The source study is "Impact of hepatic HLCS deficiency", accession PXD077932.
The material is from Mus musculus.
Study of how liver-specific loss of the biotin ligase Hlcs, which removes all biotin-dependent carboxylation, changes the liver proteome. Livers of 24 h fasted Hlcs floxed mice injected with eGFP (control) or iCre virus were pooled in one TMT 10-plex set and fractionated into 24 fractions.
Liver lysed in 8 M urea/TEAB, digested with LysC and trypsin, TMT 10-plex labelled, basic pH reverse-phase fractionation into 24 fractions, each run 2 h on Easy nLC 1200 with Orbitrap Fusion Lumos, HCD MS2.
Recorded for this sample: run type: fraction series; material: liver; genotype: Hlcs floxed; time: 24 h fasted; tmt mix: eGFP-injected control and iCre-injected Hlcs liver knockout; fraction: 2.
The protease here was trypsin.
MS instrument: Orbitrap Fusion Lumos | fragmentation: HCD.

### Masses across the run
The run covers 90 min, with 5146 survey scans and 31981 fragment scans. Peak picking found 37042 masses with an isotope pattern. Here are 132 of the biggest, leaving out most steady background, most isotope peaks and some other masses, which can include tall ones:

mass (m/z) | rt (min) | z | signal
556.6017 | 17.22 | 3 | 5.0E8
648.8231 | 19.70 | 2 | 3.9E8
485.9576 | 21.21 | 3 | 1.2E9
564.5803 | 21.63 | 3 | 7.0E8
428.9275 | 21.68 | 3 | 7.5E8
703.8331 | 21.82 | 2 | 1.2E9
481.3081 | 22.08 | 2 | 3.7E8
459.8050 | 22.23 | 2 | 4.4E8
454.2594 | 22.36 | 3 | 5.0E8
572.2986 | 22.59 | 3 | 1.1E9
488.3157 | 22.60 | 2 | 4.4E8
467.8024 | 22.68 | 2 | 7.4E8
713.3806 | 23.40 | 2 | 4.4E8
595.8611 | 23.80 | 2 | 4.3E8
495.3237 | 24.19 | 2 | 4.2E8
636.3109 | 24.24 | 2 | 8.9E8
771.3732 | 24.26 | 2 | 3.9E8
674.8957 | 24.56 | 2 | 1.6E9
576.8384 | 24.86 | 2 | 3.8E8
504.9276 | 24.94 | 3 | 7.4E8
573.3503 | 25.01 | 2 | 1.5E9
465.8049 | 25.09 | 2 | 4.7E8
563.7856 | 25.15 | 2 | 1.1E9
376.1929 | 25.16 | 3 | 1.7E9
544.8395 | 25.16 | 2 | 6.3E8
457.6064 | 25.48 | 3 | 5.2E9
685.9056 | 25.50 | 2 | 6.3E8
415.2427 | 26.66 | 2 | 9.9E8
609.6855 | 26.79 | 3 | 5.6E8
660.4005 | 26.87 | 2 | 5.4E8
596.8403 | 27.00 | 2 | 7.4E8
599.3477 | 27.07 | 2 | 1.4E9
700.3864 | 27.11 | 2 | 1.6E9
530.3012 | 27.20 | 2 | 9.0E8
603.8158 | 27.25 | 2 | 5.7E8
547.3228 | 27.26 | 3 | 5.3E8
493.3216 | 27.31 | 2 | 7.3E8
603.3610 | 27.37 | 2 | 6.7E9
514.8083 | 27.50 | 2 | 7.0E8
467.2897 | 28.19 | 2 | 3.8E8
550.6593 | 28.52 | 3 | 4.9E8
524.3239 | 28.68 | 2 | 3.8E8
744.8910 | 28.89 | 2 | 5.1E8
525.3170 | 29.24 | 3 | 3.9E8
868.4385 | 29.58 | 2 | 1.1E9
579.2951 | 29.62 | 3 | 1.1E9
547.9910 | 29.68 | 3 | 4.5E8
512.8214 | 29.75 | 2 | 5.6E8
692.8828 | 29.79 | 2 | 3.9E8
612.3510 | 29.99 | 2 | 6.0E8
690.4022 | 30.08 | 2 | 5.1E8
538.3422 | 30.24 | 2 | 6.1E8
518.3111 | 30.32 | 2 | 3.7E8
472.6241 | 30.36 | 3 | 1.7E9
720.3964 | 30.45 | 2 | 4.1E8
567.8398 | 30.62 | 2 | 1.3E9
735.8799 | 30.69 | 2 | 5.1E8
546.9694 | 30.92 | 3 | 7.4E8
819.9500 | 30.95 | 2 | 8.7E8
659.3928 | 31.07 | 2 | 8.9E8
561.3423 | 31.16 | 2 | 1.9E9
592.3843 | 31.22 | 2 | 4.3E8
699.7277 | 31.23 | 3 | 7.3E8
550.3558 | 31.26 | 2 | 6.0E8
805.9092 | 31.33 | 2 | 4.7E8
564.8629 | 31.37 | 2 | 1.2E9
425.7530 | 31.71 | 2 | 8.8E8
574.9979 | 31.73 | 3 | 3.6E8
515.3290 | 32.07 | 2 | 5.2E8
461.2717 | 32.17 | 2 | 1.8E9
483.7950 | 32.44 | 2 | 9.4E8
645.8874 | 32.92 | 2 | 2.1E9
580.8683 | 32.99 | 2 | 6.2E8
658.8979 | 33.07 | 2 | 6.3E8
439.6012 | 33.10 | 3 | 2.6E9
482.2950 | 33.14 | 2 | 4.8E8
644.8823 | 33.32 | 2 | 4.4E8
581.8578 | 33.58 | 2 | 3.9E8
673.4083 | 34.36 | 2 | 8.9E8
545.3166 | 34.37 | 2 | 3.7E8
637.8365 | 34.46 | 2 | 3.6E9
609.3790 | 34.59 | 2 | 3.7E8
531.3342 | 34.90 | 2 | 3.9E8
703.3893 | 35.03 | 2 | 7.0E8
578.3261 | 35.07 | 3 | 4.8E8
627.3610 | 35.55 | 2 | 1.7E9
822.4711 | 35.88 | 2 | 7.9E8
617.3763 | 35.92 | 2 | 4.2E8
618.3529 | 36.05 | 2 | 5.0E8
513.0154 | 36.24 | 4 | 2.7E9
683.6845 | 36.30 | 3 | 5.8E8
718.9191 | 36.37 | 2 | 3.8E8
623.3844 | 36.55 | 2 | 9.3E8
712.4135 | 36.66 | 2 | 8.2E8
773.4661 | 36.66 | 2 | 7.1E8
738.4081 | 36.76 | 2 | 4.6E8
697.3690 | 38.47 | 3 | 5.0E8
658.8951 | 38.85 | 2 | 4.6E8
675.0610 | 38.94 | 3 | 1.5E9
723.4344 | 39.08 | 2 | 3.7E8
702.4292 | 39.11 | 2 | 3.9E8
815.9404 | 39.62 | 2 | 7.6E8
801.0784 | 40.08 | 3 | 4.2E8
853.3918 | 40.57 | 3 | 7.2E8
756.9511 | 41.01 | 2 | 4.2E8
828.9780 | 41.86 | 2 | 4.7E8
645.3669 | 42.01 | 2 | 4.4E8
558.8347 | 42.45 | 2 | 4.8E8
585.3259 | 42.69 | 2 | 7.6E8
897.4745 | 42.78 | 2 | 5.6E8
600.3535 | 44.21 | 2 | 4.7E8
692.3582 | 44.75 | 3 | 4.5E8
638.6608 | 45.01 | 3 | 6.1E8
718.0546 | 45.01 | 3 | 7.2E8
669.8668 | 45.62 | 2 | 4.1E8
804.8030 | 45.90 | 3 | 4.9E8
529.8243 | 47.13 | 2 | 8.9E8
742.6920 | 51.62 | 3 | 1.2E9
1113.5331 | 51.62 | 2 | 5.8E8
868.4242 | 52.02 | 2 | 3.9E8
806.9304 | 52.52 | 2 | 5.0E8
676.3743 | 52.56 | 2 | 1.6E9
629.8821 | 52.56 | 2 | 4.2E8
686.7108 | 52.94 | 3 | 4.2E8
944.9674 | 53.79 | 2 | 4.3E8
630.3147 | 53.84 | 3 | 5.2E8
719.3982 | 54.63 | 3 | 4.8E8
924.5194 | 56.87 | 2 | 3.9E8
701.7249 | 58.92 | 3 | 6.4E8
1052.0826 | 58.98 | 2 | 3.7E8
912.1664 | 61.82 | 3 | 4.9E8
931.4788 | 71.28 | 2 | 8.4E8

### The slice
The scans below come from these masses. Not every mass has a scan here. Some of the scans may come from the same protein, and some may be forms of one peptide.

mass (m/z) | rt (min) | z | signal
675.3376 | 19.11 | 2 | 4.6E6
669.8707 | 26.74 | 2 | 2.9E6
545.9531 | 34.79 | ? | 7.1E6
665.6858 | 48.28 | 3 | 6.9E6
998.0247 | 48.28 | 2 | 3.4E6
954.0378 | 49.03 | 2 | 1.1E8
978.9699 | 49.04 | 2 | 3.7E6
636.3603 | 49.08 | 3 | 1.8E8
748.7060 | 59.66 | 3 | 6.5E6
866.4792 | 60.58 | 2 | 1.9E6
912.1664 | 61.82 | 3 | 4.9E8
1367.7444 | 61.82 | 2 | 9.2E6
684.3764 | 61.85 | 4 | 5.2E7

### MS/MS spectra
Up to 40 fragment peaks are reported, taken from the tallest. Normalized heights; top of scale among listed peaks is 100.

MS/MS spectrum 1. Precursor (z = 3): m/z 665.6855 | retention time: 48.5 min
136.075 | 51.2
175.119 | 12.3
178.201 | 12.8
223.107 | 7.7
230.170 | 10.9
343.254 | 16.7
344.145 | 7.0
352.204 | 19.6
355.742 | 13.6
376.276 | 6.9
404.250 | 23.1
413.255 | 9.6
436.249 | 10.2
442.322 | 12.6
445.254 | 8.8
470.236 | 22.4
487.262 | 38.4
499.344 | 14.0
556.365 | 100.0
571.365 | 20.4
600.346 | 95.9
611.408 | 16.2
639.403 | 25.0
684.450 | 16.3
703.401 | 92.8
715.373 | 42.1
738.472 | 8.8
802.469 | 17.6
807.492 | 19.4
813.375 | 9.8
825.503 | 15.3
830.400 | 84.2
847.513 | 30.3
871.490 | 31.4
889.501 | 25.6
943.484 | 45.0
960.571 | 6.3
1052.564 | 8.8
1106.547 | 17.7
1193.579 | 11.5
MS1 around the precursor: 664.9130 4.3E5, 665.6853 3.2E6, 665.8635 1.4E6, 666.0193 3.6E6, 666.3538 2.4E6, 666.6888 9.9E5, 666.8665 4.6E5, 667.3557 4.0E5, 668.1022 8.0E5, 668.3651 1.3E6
Fragment ions: 556.365 (b4), 600.346 (y5), 703.401 (b5), 830.400 (y7), 136.075 (immonium Y), 943.484 (y8), 715.373 (y6), 487.262 (y4), 871.490 (b7-H2O), 889.501 (b7), 639.403 (b5-CH4SO), 470.236 (y4-NH3), 1106.547 (y9), 802.469 (b6), 343.254 (b1), 825.503 (b7-CH4SO), 499.344 (b3), 442.322 (b2), 175.119 (y1), 1193.579 (y10), 230.170 (intact tag), 813.375 (y7-NH3), 738.472 (b6-CH4SO), 1052.564 (b8), 344.145 (internal-LN(deam)D)
Plausible peptides:
1. (tmt)-LVGGM(ox)VSYLN(deam)DLPSQR [confident]
Protein: Peroxisomal acyl-coenzyme A oxidase 1 (Acox1, Q9R0H0)

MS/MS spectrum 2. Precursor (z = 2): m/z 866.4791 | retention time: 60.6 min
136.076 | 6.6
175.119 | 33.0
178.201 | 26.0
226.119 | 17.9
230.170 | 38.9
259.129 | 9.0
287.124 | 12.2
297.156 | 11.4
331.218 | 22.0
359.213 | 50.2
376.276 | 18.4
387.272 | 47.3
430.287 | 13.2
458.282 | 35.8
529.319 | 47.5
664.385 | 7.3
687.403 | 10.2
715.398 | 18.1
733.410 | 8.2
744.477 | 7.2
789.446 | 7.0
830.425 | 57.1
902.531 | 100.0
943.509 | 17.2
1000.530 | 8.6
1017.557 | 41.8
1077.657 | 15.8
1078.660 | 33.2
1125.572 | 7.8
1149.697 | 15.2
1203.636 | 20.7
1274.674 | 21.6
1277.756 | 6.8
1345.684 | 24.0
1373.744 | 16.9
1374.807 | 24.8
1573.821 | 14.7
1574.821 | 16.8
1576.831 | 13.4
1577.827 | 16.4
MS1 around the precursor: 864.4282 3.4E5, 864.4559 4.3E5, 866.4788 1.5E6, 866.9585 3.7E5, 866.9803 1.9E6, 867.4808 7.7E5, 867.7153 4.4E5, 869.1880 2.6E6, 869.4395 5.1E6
Fragment ions: 902.531 (y8), 830.425 (b5), 359.213 (b1), 529.319 (b3), 387.272 (y3), 1017.557 (y9), 230.170 (intact tag), 458.282 (b2), 175.119 (y1), 1345.684 (b10), 331.218 (a1), 1274.674 (y11), 1203.636 (y10), 715.398 (b4), 943.509 (b6), 1373.744 (y12), 430.287 (a2), 687.403 (a4), 1000.530 (y9-NH3), 789.446 (y7)
Plausible peptides:
1. (tmt)-EVAWN(deam)LTSVDLVR [confident]
Protein: Peroxisomal acyl-coenzyme A oxidase 1 (Acox1, Q9R0H0)

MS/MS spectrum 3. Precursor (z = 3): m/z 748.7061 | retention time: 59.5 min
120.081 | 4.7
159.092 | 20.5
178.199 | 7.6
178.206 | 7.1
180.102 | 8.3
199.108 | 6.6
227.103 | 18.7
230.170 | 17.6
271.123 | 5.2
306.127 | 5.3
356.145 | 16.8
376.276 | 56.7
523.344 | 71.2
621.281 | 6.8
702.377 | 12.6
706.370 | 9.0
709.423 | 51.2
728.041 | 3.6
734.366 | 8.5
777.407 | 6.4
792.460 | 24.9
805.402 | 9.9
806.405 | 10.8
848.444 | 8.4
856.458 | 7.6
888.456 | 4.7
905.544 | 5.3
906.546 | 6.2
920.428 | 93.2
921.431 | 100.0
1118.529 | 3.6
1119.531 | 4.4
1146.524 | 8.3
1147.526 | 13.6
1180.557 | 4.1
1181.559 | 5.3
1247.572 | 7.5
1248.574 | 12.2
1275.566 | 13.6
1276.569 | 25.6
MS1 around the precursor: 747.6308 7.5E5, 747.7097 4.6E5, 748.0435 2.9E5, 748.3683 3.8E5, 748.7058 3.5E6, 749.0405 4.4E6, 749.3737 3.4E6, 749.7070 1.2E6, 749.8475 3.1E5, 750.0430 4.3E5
Fragment ions: 921.431 (b8+i), 920.428 (b8), 523.344 (y2), 376.276 (y1), 709.423 (y3), 792.460 (y4-CH4SO), 159.092 (immonium W), 227.103 (internal-PE), 230.170 (intact tag), 356.145 (internal-PEE), 1275.566 (b11), 805.402 (b7), 706.370 (a6), 734.366 (b6), 1146.524 (b10), 856.458 (y4), 1247.572 (a11), 621.281 (b5), 199.108 (internal-PE-CO), 777.407 (a7), 905.544 (y5-CH4SO), 271.123 (b2-NH3), 120.081 (immonium F), 1119.531 (a10+i), 1118.529 (a10)
Plausible peptides:
1. MREFGIADPEEIM(ox)WFK(tmt) [confident]
Protein: Peroxisomal acyl-coenzyme A oxidase 1 (Acox1, Q9R0H0)

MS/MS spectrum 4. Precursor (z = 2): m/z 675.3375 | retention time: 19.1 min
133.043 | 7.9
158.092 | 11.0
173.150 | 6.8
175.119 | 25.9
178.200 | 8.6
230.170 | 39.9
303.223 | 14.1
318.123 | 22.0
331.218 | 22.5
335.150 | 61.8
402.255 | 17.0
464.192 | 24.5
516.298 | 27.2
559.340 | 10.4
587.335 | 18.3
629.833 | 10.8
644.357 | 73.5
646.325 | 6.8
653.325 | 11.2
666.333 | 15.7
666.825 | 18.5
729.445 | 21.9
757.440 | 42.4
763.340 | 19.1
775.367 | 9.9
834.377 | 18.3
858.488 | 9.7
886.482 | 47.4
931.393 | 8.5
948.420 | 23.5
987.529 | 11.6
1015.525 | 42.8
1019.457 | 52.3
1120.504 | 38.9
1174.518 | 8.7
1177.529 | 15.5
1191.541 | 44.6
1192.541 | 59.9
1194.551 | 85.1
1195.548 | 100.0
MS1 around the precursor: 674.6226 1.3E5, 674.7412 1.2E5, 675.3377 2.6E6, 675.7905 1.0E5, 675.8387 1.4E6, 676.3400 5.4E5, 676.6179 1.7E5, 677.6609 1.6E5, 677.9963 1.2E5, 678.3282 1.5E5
Fragment ions: 644.357 (b5), 335.150 (y2), 1019.457 (y9), 886.482 (b7), 1015.525 (b8), 757.440 (b6), 230.170 (intact tag), 516.298 (b3), 175.119 (y1), 464.192 (y3), 948.420 (y8), 331.218 (b1), 318.123 (y2-NH3), 729.445 (a6), 763.340 (y6), 666.825 (precursor-NH3^2), 834.377 (y7), 587.335 (b4), 402.255 (b2), 666.333 (precursor-H2O^2), 303.223 (a1), 987.529 (a8), 158.092 (y1-NH3), 559.340 (a4), 858.488 (a7), 931.393 (y8-NH3), 133.043 (immonium C(cam))
Plausible peptides:
1. (tmt)-TANAGIEEC(cam)R [confident]
Protein: Peroxisomal acyl-coenzyme A oxidase 1 (Acox1, Q9R0H0)

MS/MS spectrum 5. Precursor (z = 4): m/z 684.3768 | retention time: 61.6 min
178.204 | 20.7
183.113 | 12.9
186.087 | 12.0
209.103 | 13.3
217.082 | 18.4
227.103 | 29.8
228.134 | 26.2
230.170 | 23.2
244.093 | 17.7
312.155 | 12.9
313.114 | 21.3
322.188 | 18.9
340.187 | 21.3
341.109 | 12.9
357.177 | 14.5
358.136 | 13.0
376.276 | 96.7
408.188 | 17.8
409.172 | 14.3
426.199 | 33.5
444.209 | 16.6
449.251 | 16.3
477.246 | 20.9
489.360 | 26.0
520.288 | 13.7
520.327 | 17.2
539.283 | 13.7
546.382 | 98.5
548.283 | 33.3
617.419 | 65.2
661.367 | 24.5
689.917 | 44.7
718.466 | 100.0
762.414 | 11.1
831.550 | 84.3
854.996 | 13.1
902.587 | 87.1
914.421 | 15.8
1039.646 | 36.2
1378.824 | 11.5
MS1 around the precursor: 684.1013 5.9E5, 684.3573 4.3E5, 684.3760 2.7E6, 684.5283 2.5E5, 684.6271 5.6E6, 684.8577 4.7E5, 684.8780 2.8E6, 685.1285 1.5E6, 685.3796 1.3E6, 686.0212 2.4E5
Fragment ions: 718.466 (y5), 546.382 (y3), 376.276 (y1), 902.587 (y7), 831.550 (y6), 617.419 (y4), 689.917 (y11^2), 1039.646 (y8), 426.199 (b4-H2O), 548.283 (internal-PELHA), 227.103 (internal-PE), 228.134 (b2), 489.360 (y2), 661.367 (internal-PELHAL), 230.170 (intact tag), 340.187 (internal-ELP), 477.246 (internal-PELH), 322.188 (internal-LHA), 217.082 (internal-ES), 244.093 (internal-NE), 520.327 (y8^2), 444.209 (b4), 914.421 (b9), 357.177 (b3), 539.283 (b5-H2O), 209.103 (internal-HA), 358.136 (internal-GQGD), 186.087 (internal-GQ), 1378.824 (y11)
Plausible peptides:
1. INESIGQGDLSELPELHALTAGLK(tmt) [confident]
Protein: Peroxisomal acyl-coenzyme A oxidase 1 (Acox1, Q9R0H0)

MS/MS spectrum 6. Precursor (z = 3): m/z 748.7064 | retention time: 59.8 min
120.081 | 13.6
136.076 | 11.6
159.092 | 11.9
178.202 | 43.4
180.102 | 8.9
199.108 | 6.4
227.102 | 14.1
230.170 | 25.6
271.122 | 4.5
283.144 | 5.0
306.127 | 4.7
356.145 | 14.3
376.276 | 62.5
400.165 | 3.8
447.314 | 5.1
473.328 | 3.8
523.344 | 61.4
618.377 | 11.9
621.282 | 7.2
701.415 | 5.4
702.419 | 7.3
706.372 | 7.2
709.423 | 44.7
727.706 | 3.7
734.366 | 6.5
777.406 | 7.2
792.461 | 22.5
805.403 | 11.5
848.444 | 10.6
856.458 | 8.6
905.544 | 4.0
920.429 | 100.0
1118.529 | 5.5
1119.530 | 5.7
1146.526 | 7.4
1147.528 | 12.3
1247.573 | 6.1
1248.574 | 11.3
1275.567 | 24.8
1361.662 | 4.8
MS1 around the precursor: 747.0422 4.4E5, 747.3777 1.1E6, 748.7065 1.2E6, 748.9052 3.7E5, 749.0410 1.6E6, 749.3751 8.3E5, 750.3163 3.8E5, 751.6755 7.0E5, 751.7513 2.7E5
Same precursor as scan 3 and at about the same time. Shared peaks include that scan's b7, b8, b10, b11, y1, y2, y3 and y4.
Fragment ions: 920.429 (b8), 376.276 (y1), 523.344 (y2), 709.423 (y3), 230.170 (intact tag), 1275.567 (b11), 792.461 (y4-CH4SO), 356.145 (internal-PEE), 227.102 (internal-PE), 120.081 (immonium F), 159.092 (immonium W), 805.403 (b7), 856.458 (y4), 1146.526 (b10), 777.406 (a7), 706.372 (a6), 621.282 (b5), 734.366 (b6), 199.108 (internal-PE-CO), 1247.573 (a11), 1119.530 (a10+i), 1118.529 (a10), 271.122 (b2-NH3), 905.544 (y5-CH4SO), 400.165 (b3-NH3)
Plausible peptides:
1. MREFGIADPEEIM(ox)WFK(tmt) [confident]
Protein: Peroxisomal acyl-coenzyme A oxidase 1 (Acox1, Q9R0H0)

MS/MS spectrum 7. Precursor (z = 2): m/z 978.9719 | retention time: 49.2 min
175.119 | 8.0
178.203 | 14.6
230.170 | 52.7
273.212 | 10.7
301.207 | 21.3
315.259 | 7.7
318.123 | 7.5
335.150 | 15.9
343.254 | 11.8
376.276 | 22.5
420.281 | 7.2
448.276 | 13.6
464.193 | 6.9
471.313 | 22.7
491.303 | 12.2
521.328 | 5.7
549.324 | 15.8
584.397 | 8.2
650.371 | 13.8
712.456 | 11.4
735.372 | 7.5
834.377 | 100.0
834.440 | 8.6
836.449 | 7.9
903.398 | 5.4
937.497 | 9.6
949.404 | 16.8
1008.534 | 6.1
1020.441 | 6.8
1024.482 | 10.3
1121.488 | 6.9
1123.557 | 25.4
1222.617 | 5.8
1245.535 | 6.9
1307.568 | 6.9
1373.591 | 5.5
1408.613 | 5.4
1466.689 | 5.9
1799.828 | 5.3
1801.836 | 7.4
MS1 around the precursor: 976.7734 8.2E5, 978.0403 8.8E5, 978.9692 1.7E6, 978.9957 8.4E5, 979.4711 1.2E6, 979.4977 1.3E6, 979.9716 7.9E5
Compared with scan 4, this peptide measures about 607.27 Da heavier. Shared peaks include that scan's y1, y2, y3 and y7. Shifted by that mass: scan 4's b3 to 1123.557 (b8 here).
Fragment ions: 834.377 (y7), 230.170 (intact tag), 1123.557 (b8), 301.207 (b1), 949.404 (y8), 335.150 (y2), 549.324 (b3), 650.371 (b4), 448.276 (b2), 273.212 (a1), 937.497 (b6), 175.119 (y1), 836.449 (b5), 318.123 (y2-NH3), 420.281 (a2), 1121.488 (y10), 1307.568 (y11), 464.193 (y3), 1020.441 (y9), 1008.534 (b7), 521.328 (a3), 1408.613 (y12)
Plausible peptides:
1. (tmt)-AFTTWTAN(deam)AGIEEC(cam)R [confident]
Protein: Peroxisomal acyl-coenzyme A oxidase 1 (Acox1, Q9R0H0)

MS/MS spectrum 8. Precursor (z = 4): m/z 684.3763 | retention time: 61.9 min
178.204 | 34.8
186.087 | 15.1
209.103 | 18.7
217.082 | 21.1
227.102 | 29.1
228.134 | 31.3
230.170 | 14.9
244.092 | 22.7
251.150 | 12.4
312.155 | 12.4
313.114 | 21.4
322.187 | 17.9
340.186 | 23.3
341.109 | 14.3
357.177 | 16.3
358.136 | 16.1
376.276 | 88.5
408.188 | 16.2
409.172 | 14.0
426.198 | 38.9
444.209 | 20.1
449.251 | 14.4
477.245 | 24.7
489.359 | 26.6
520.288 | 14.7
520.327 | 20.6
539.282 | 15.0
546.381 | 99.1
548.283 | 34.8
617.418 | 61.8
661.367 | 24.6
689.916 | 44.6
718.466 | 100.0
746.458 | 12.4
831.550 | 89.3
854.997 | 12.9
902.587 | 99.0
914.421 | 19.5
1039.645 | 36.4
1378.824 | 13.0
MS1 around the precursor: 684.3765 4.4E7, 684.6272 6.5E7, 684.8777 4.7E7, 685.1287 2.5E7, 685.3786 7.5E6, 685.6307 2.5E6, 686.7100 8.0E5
Same precursor as scan 5 and at about the same time. The peaks in common include scan 5's y4, y5, y6, y7, y8, y8^2, y11 and y11^2.
Fragment ions: 718.466 (y5), 546.381 (y3), 902.587 (y7), 831.550 (y6), 376.276 (y1), 617.418 (y4), 689.916 (y11^2), 426.198 (b4-H2O), 1039.645 (y8), 548.283 (internal-PELHA), 228.134 (b2), 227.102 (internal-PE), 489.359 (y2), 477.245 (internal-PELH), 661.367 (internal-PELHAL), 340.186 (internal-ELP), 244.092 (internal-NE), 217.082 (internal-ES), 520.327 (y8^2), 444.209 (b4), 914.421 (b9), 209.103 (internal-HA), 322.187 (internal-LHA), 357.177 (b3), 358.136 (internal-GQGD), 186.087 (internal-GQ), 539.282 (b5-H2O), 230.170 (intact tag), 1378.824 (y11), 251.150 (internal-LH), 746.458 (y12^2)
Plausible peptides:
1. INESIGQGDLSELPELHALTAGLK(tmt) [confident]
Protein: Peroxisomal acyl-coenzyme A oxidase 1 (Acox1, Q9R0H0)

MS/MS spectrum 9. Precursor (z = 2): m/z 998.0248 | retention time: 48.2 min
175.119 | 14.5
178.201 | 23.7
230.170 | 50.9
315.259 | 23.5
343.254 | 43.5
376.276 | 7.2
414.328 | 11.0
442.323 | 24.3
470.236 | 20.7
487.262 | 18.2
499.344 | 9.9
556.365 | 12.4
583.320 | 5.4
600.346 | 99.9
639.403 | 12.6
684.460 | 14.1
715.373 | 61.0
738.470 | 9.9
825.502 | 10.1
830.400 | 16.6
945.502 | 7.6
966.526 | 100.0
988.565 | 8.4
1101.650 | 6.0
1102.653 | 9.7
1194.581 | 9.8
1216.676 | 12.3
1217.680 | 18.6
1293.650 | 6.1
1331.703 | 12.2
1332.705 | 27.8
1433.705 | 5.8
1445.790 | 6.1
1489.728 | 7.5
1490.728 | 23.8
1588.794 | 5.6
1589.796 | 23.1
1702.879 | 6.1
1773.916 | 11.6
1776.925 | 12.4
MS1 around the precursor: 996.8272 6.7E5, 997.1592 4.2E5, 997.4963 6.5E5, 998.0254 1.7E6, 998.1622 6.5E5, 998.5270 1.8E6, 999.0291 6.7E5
Same neutral mass as scan 1, at another charge and at about the same time. The peaks in common include scan 1's b2, b3, b4, y1, y4, y5, y6 and y7.
Fragment ions: 600.346 (y5), 715.373 (y6), 230.170 (intact tag), 343.254 (b1), 442.323 (b2), 315.259 (a1), 470.236 (y4-NH3), 487.262 (y4), 830.400 (y7), 175.119 (y1), 639.403 (b5-CH4SO), 556.365 (b4), 1216.676 (b10-CH4SO), 1331.703 (b11-CH4SO), 414.328 (a2), 825.502 (b7-CH4SO), 499.344 (b3), 738.470 (b6-CH4SO), 988.565 (b8-CH4SO), 1489.728 (y14-CH4SO), 1101.650 (b9-CH4SO), 1588.794 (y15-CH4SO), 583.320 (y5-NH3)
Plausible peptides:
1. (tmt)-LVGGM(ox)VSYLN(deam)DLPSQR [confident]
Protein: Peroxisomal acyl-coenzyme A oxidase 1 (Acox1, Q9R0H0)

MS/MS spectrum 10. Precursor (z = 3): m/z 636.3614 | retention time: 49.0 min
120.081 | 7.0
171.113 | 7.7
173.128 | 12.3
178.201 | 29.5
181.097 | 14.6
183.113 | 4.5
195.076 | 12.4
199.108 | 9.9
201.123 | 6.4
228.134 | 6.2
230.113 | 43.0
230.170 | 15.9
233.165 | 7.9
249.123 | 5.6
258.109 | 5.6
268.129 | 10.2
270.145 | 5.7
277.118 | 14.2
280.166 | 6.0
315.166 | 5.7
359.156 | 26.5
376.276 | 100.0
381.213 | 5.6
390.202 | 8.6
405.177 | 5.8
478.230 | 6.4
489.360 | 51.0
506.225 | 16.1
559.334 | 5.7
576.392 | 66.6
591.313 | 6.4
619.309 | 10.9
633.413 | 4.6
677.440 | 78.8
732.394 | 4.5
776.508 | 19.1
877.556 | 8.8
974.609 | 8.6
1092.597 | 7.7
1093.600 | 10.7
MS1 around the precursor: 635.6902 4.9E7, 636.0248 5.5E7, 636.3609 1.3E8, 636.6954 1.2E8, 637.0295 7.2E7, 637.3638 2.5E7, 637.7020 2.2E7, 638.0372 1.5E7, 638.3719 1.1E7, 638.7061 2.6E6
Fragment ions: 376.276 (y1), 677.440 (y4), 576.392 (y3), 489.360 (y2), 230.113 (b2), 359.156 (b3), 776.508 (y5), 506.225 (b4), 230.170 (intact tag), 181.097 (internal-PT-H2O), 277.118 (internal-EF), 173.128 (internal-TV-CO), 619.309 (b5), 199.108 (internal-PT), 877.556 (y6), 390.202 (internal-EFI), 974.609 (y7), 171.113 (internal-PT-CO), 120.081 (immonium F), 201.123 (internal-TV), 591.313 (a5), 478.230 (a4), 228.134 (internal-LN), 405.177 (internal-QEF), 315.166 (internal-LNS), 249.123 (internal-EF-CO), 258.109 (internal-QE), 183.113 (internal-TV-H2O), 732.394 (b6)
Plausible peptides:
1. TQEFILNSPTVTSIK(tmt) [confident]
Protein: Peroxisomal acyl-coenzyme A oxidase 1 (Acox1, Q9R0H0)

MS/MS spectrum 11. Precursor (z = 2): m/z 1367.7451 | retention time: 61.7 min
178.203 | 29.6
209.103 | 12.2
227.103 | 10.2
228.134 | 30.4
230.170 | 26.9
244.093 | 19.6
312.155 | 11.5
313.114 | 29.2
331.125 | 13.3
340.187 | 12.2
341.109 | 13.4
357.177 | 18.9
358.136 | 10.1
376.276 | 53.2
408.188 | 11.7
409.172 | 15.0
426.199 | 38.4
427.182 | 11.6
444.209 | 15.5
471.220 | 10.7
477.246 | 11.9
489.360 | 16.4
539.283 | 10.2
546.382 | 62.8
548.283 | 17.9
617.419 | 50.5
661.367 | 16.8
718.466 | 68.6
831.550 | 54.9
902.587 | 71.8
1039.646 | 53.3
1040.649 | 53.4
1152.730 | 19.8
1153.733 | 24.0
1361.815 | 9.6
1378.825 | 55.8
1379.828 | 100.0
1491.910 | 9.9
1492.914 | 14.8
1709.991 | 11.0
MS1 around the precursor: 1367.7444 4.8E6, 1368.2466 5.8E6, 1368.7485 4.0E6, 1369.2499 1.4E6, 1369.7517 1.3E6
Same neutral mass as scan 8, in a different charge state and at about the same time. Shared peaks include that scan's y2, y3, y4, y5, y6, y7, y8 and y11.
Fragment ions: 902.587 (y7), 718.466 (y5), 546.382 (y3), 1378.825 (y11), 831.550 (y6), 1040.649 (y8+i), 1039.646 (y8), 376.276 (y1), 617.419 (y4), 426.199 (b4-H2O), 228.134 (b2), 313.114 (internal-NES-H2O), 230.170 (intact tag), 1153.733 (y9+i), 1152.730 (y9), 244.093 (internal-NE), 357.177 (b3), 548.283 (internal-PELHA), 661.367 (internal-PELHAL), 489.360 (y2), 444.209 (b4), 1492.914 (y12+i), 331.125 (internal-NES), 209.103 (internal-HA), 340.187 (internal-ELP), 477.246 (internal-PELH), 427.182 (b4-NH3), 227.103 (internal-PE), 539.283 (b5-H2O), 358.136 (internal-GQGD), 1491.910 (y12)
Plausible peptides:
1. INESIGQGDLSELPELHALTAGLK(tmt) [confident]
Protein: Peroxisomal acyl-coenzyme A oxidase 1 (Acox1, Q9R0H0)

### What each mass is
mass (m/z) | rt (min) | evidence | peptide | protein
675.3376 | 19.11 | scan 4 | (tmt)-TANAGIEEC(cam)R | Acox1
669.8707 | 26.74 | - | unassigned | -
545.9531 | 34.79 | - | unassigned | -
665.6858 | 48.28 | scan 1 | (tmt)-LVGGM(ox)VSYLN(deam)DLPSQR | Acox1
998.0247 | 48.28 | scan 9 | (tmt)-LVGGM(ox)VSYLN(deam)DLPSQR | Acox1
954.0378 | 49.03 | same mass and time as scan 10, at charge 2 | TQEFILNSPTVTSIK(tmt) | Acox1
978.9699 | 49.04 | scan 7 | (tmt)-AFTTWTAN(deam)AGIEEC(cam)R | Acox1
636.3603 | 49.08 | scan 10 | TQEFILNSPTVTSIK(tmt) | Acox1
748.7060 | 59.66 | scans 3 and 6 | MREFGIADPEEIM(ox)WFK(tmt) | Acox1
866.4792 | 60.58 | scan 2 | (tmt)-EVAWN(deam)LTSVDLVR | Acox1
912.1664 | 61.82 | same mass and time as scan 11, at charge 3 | INESIGQGDLSELPELHALTAGLK(tmt) | Acox1
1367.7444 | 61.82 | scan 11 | INESIGQGDLSELPELHALTAGLK(tmt) | Acox1
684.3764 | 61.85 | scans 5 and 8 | INESIGQGDLSELPELHALTAGLK(tmt) | Acox1

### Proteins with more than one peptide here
- Scans 1, 2, 3, 4, 5, 6, 7, 8, 9, 10 and 11: 7 peptides of Peroxisomal acyl-coenzyme A oxidase 1 (Acox1, Q9R0H0). These scans cover residues 74-89, 160-174, 355-393, 447-462 and 513-525 of its 661 residues.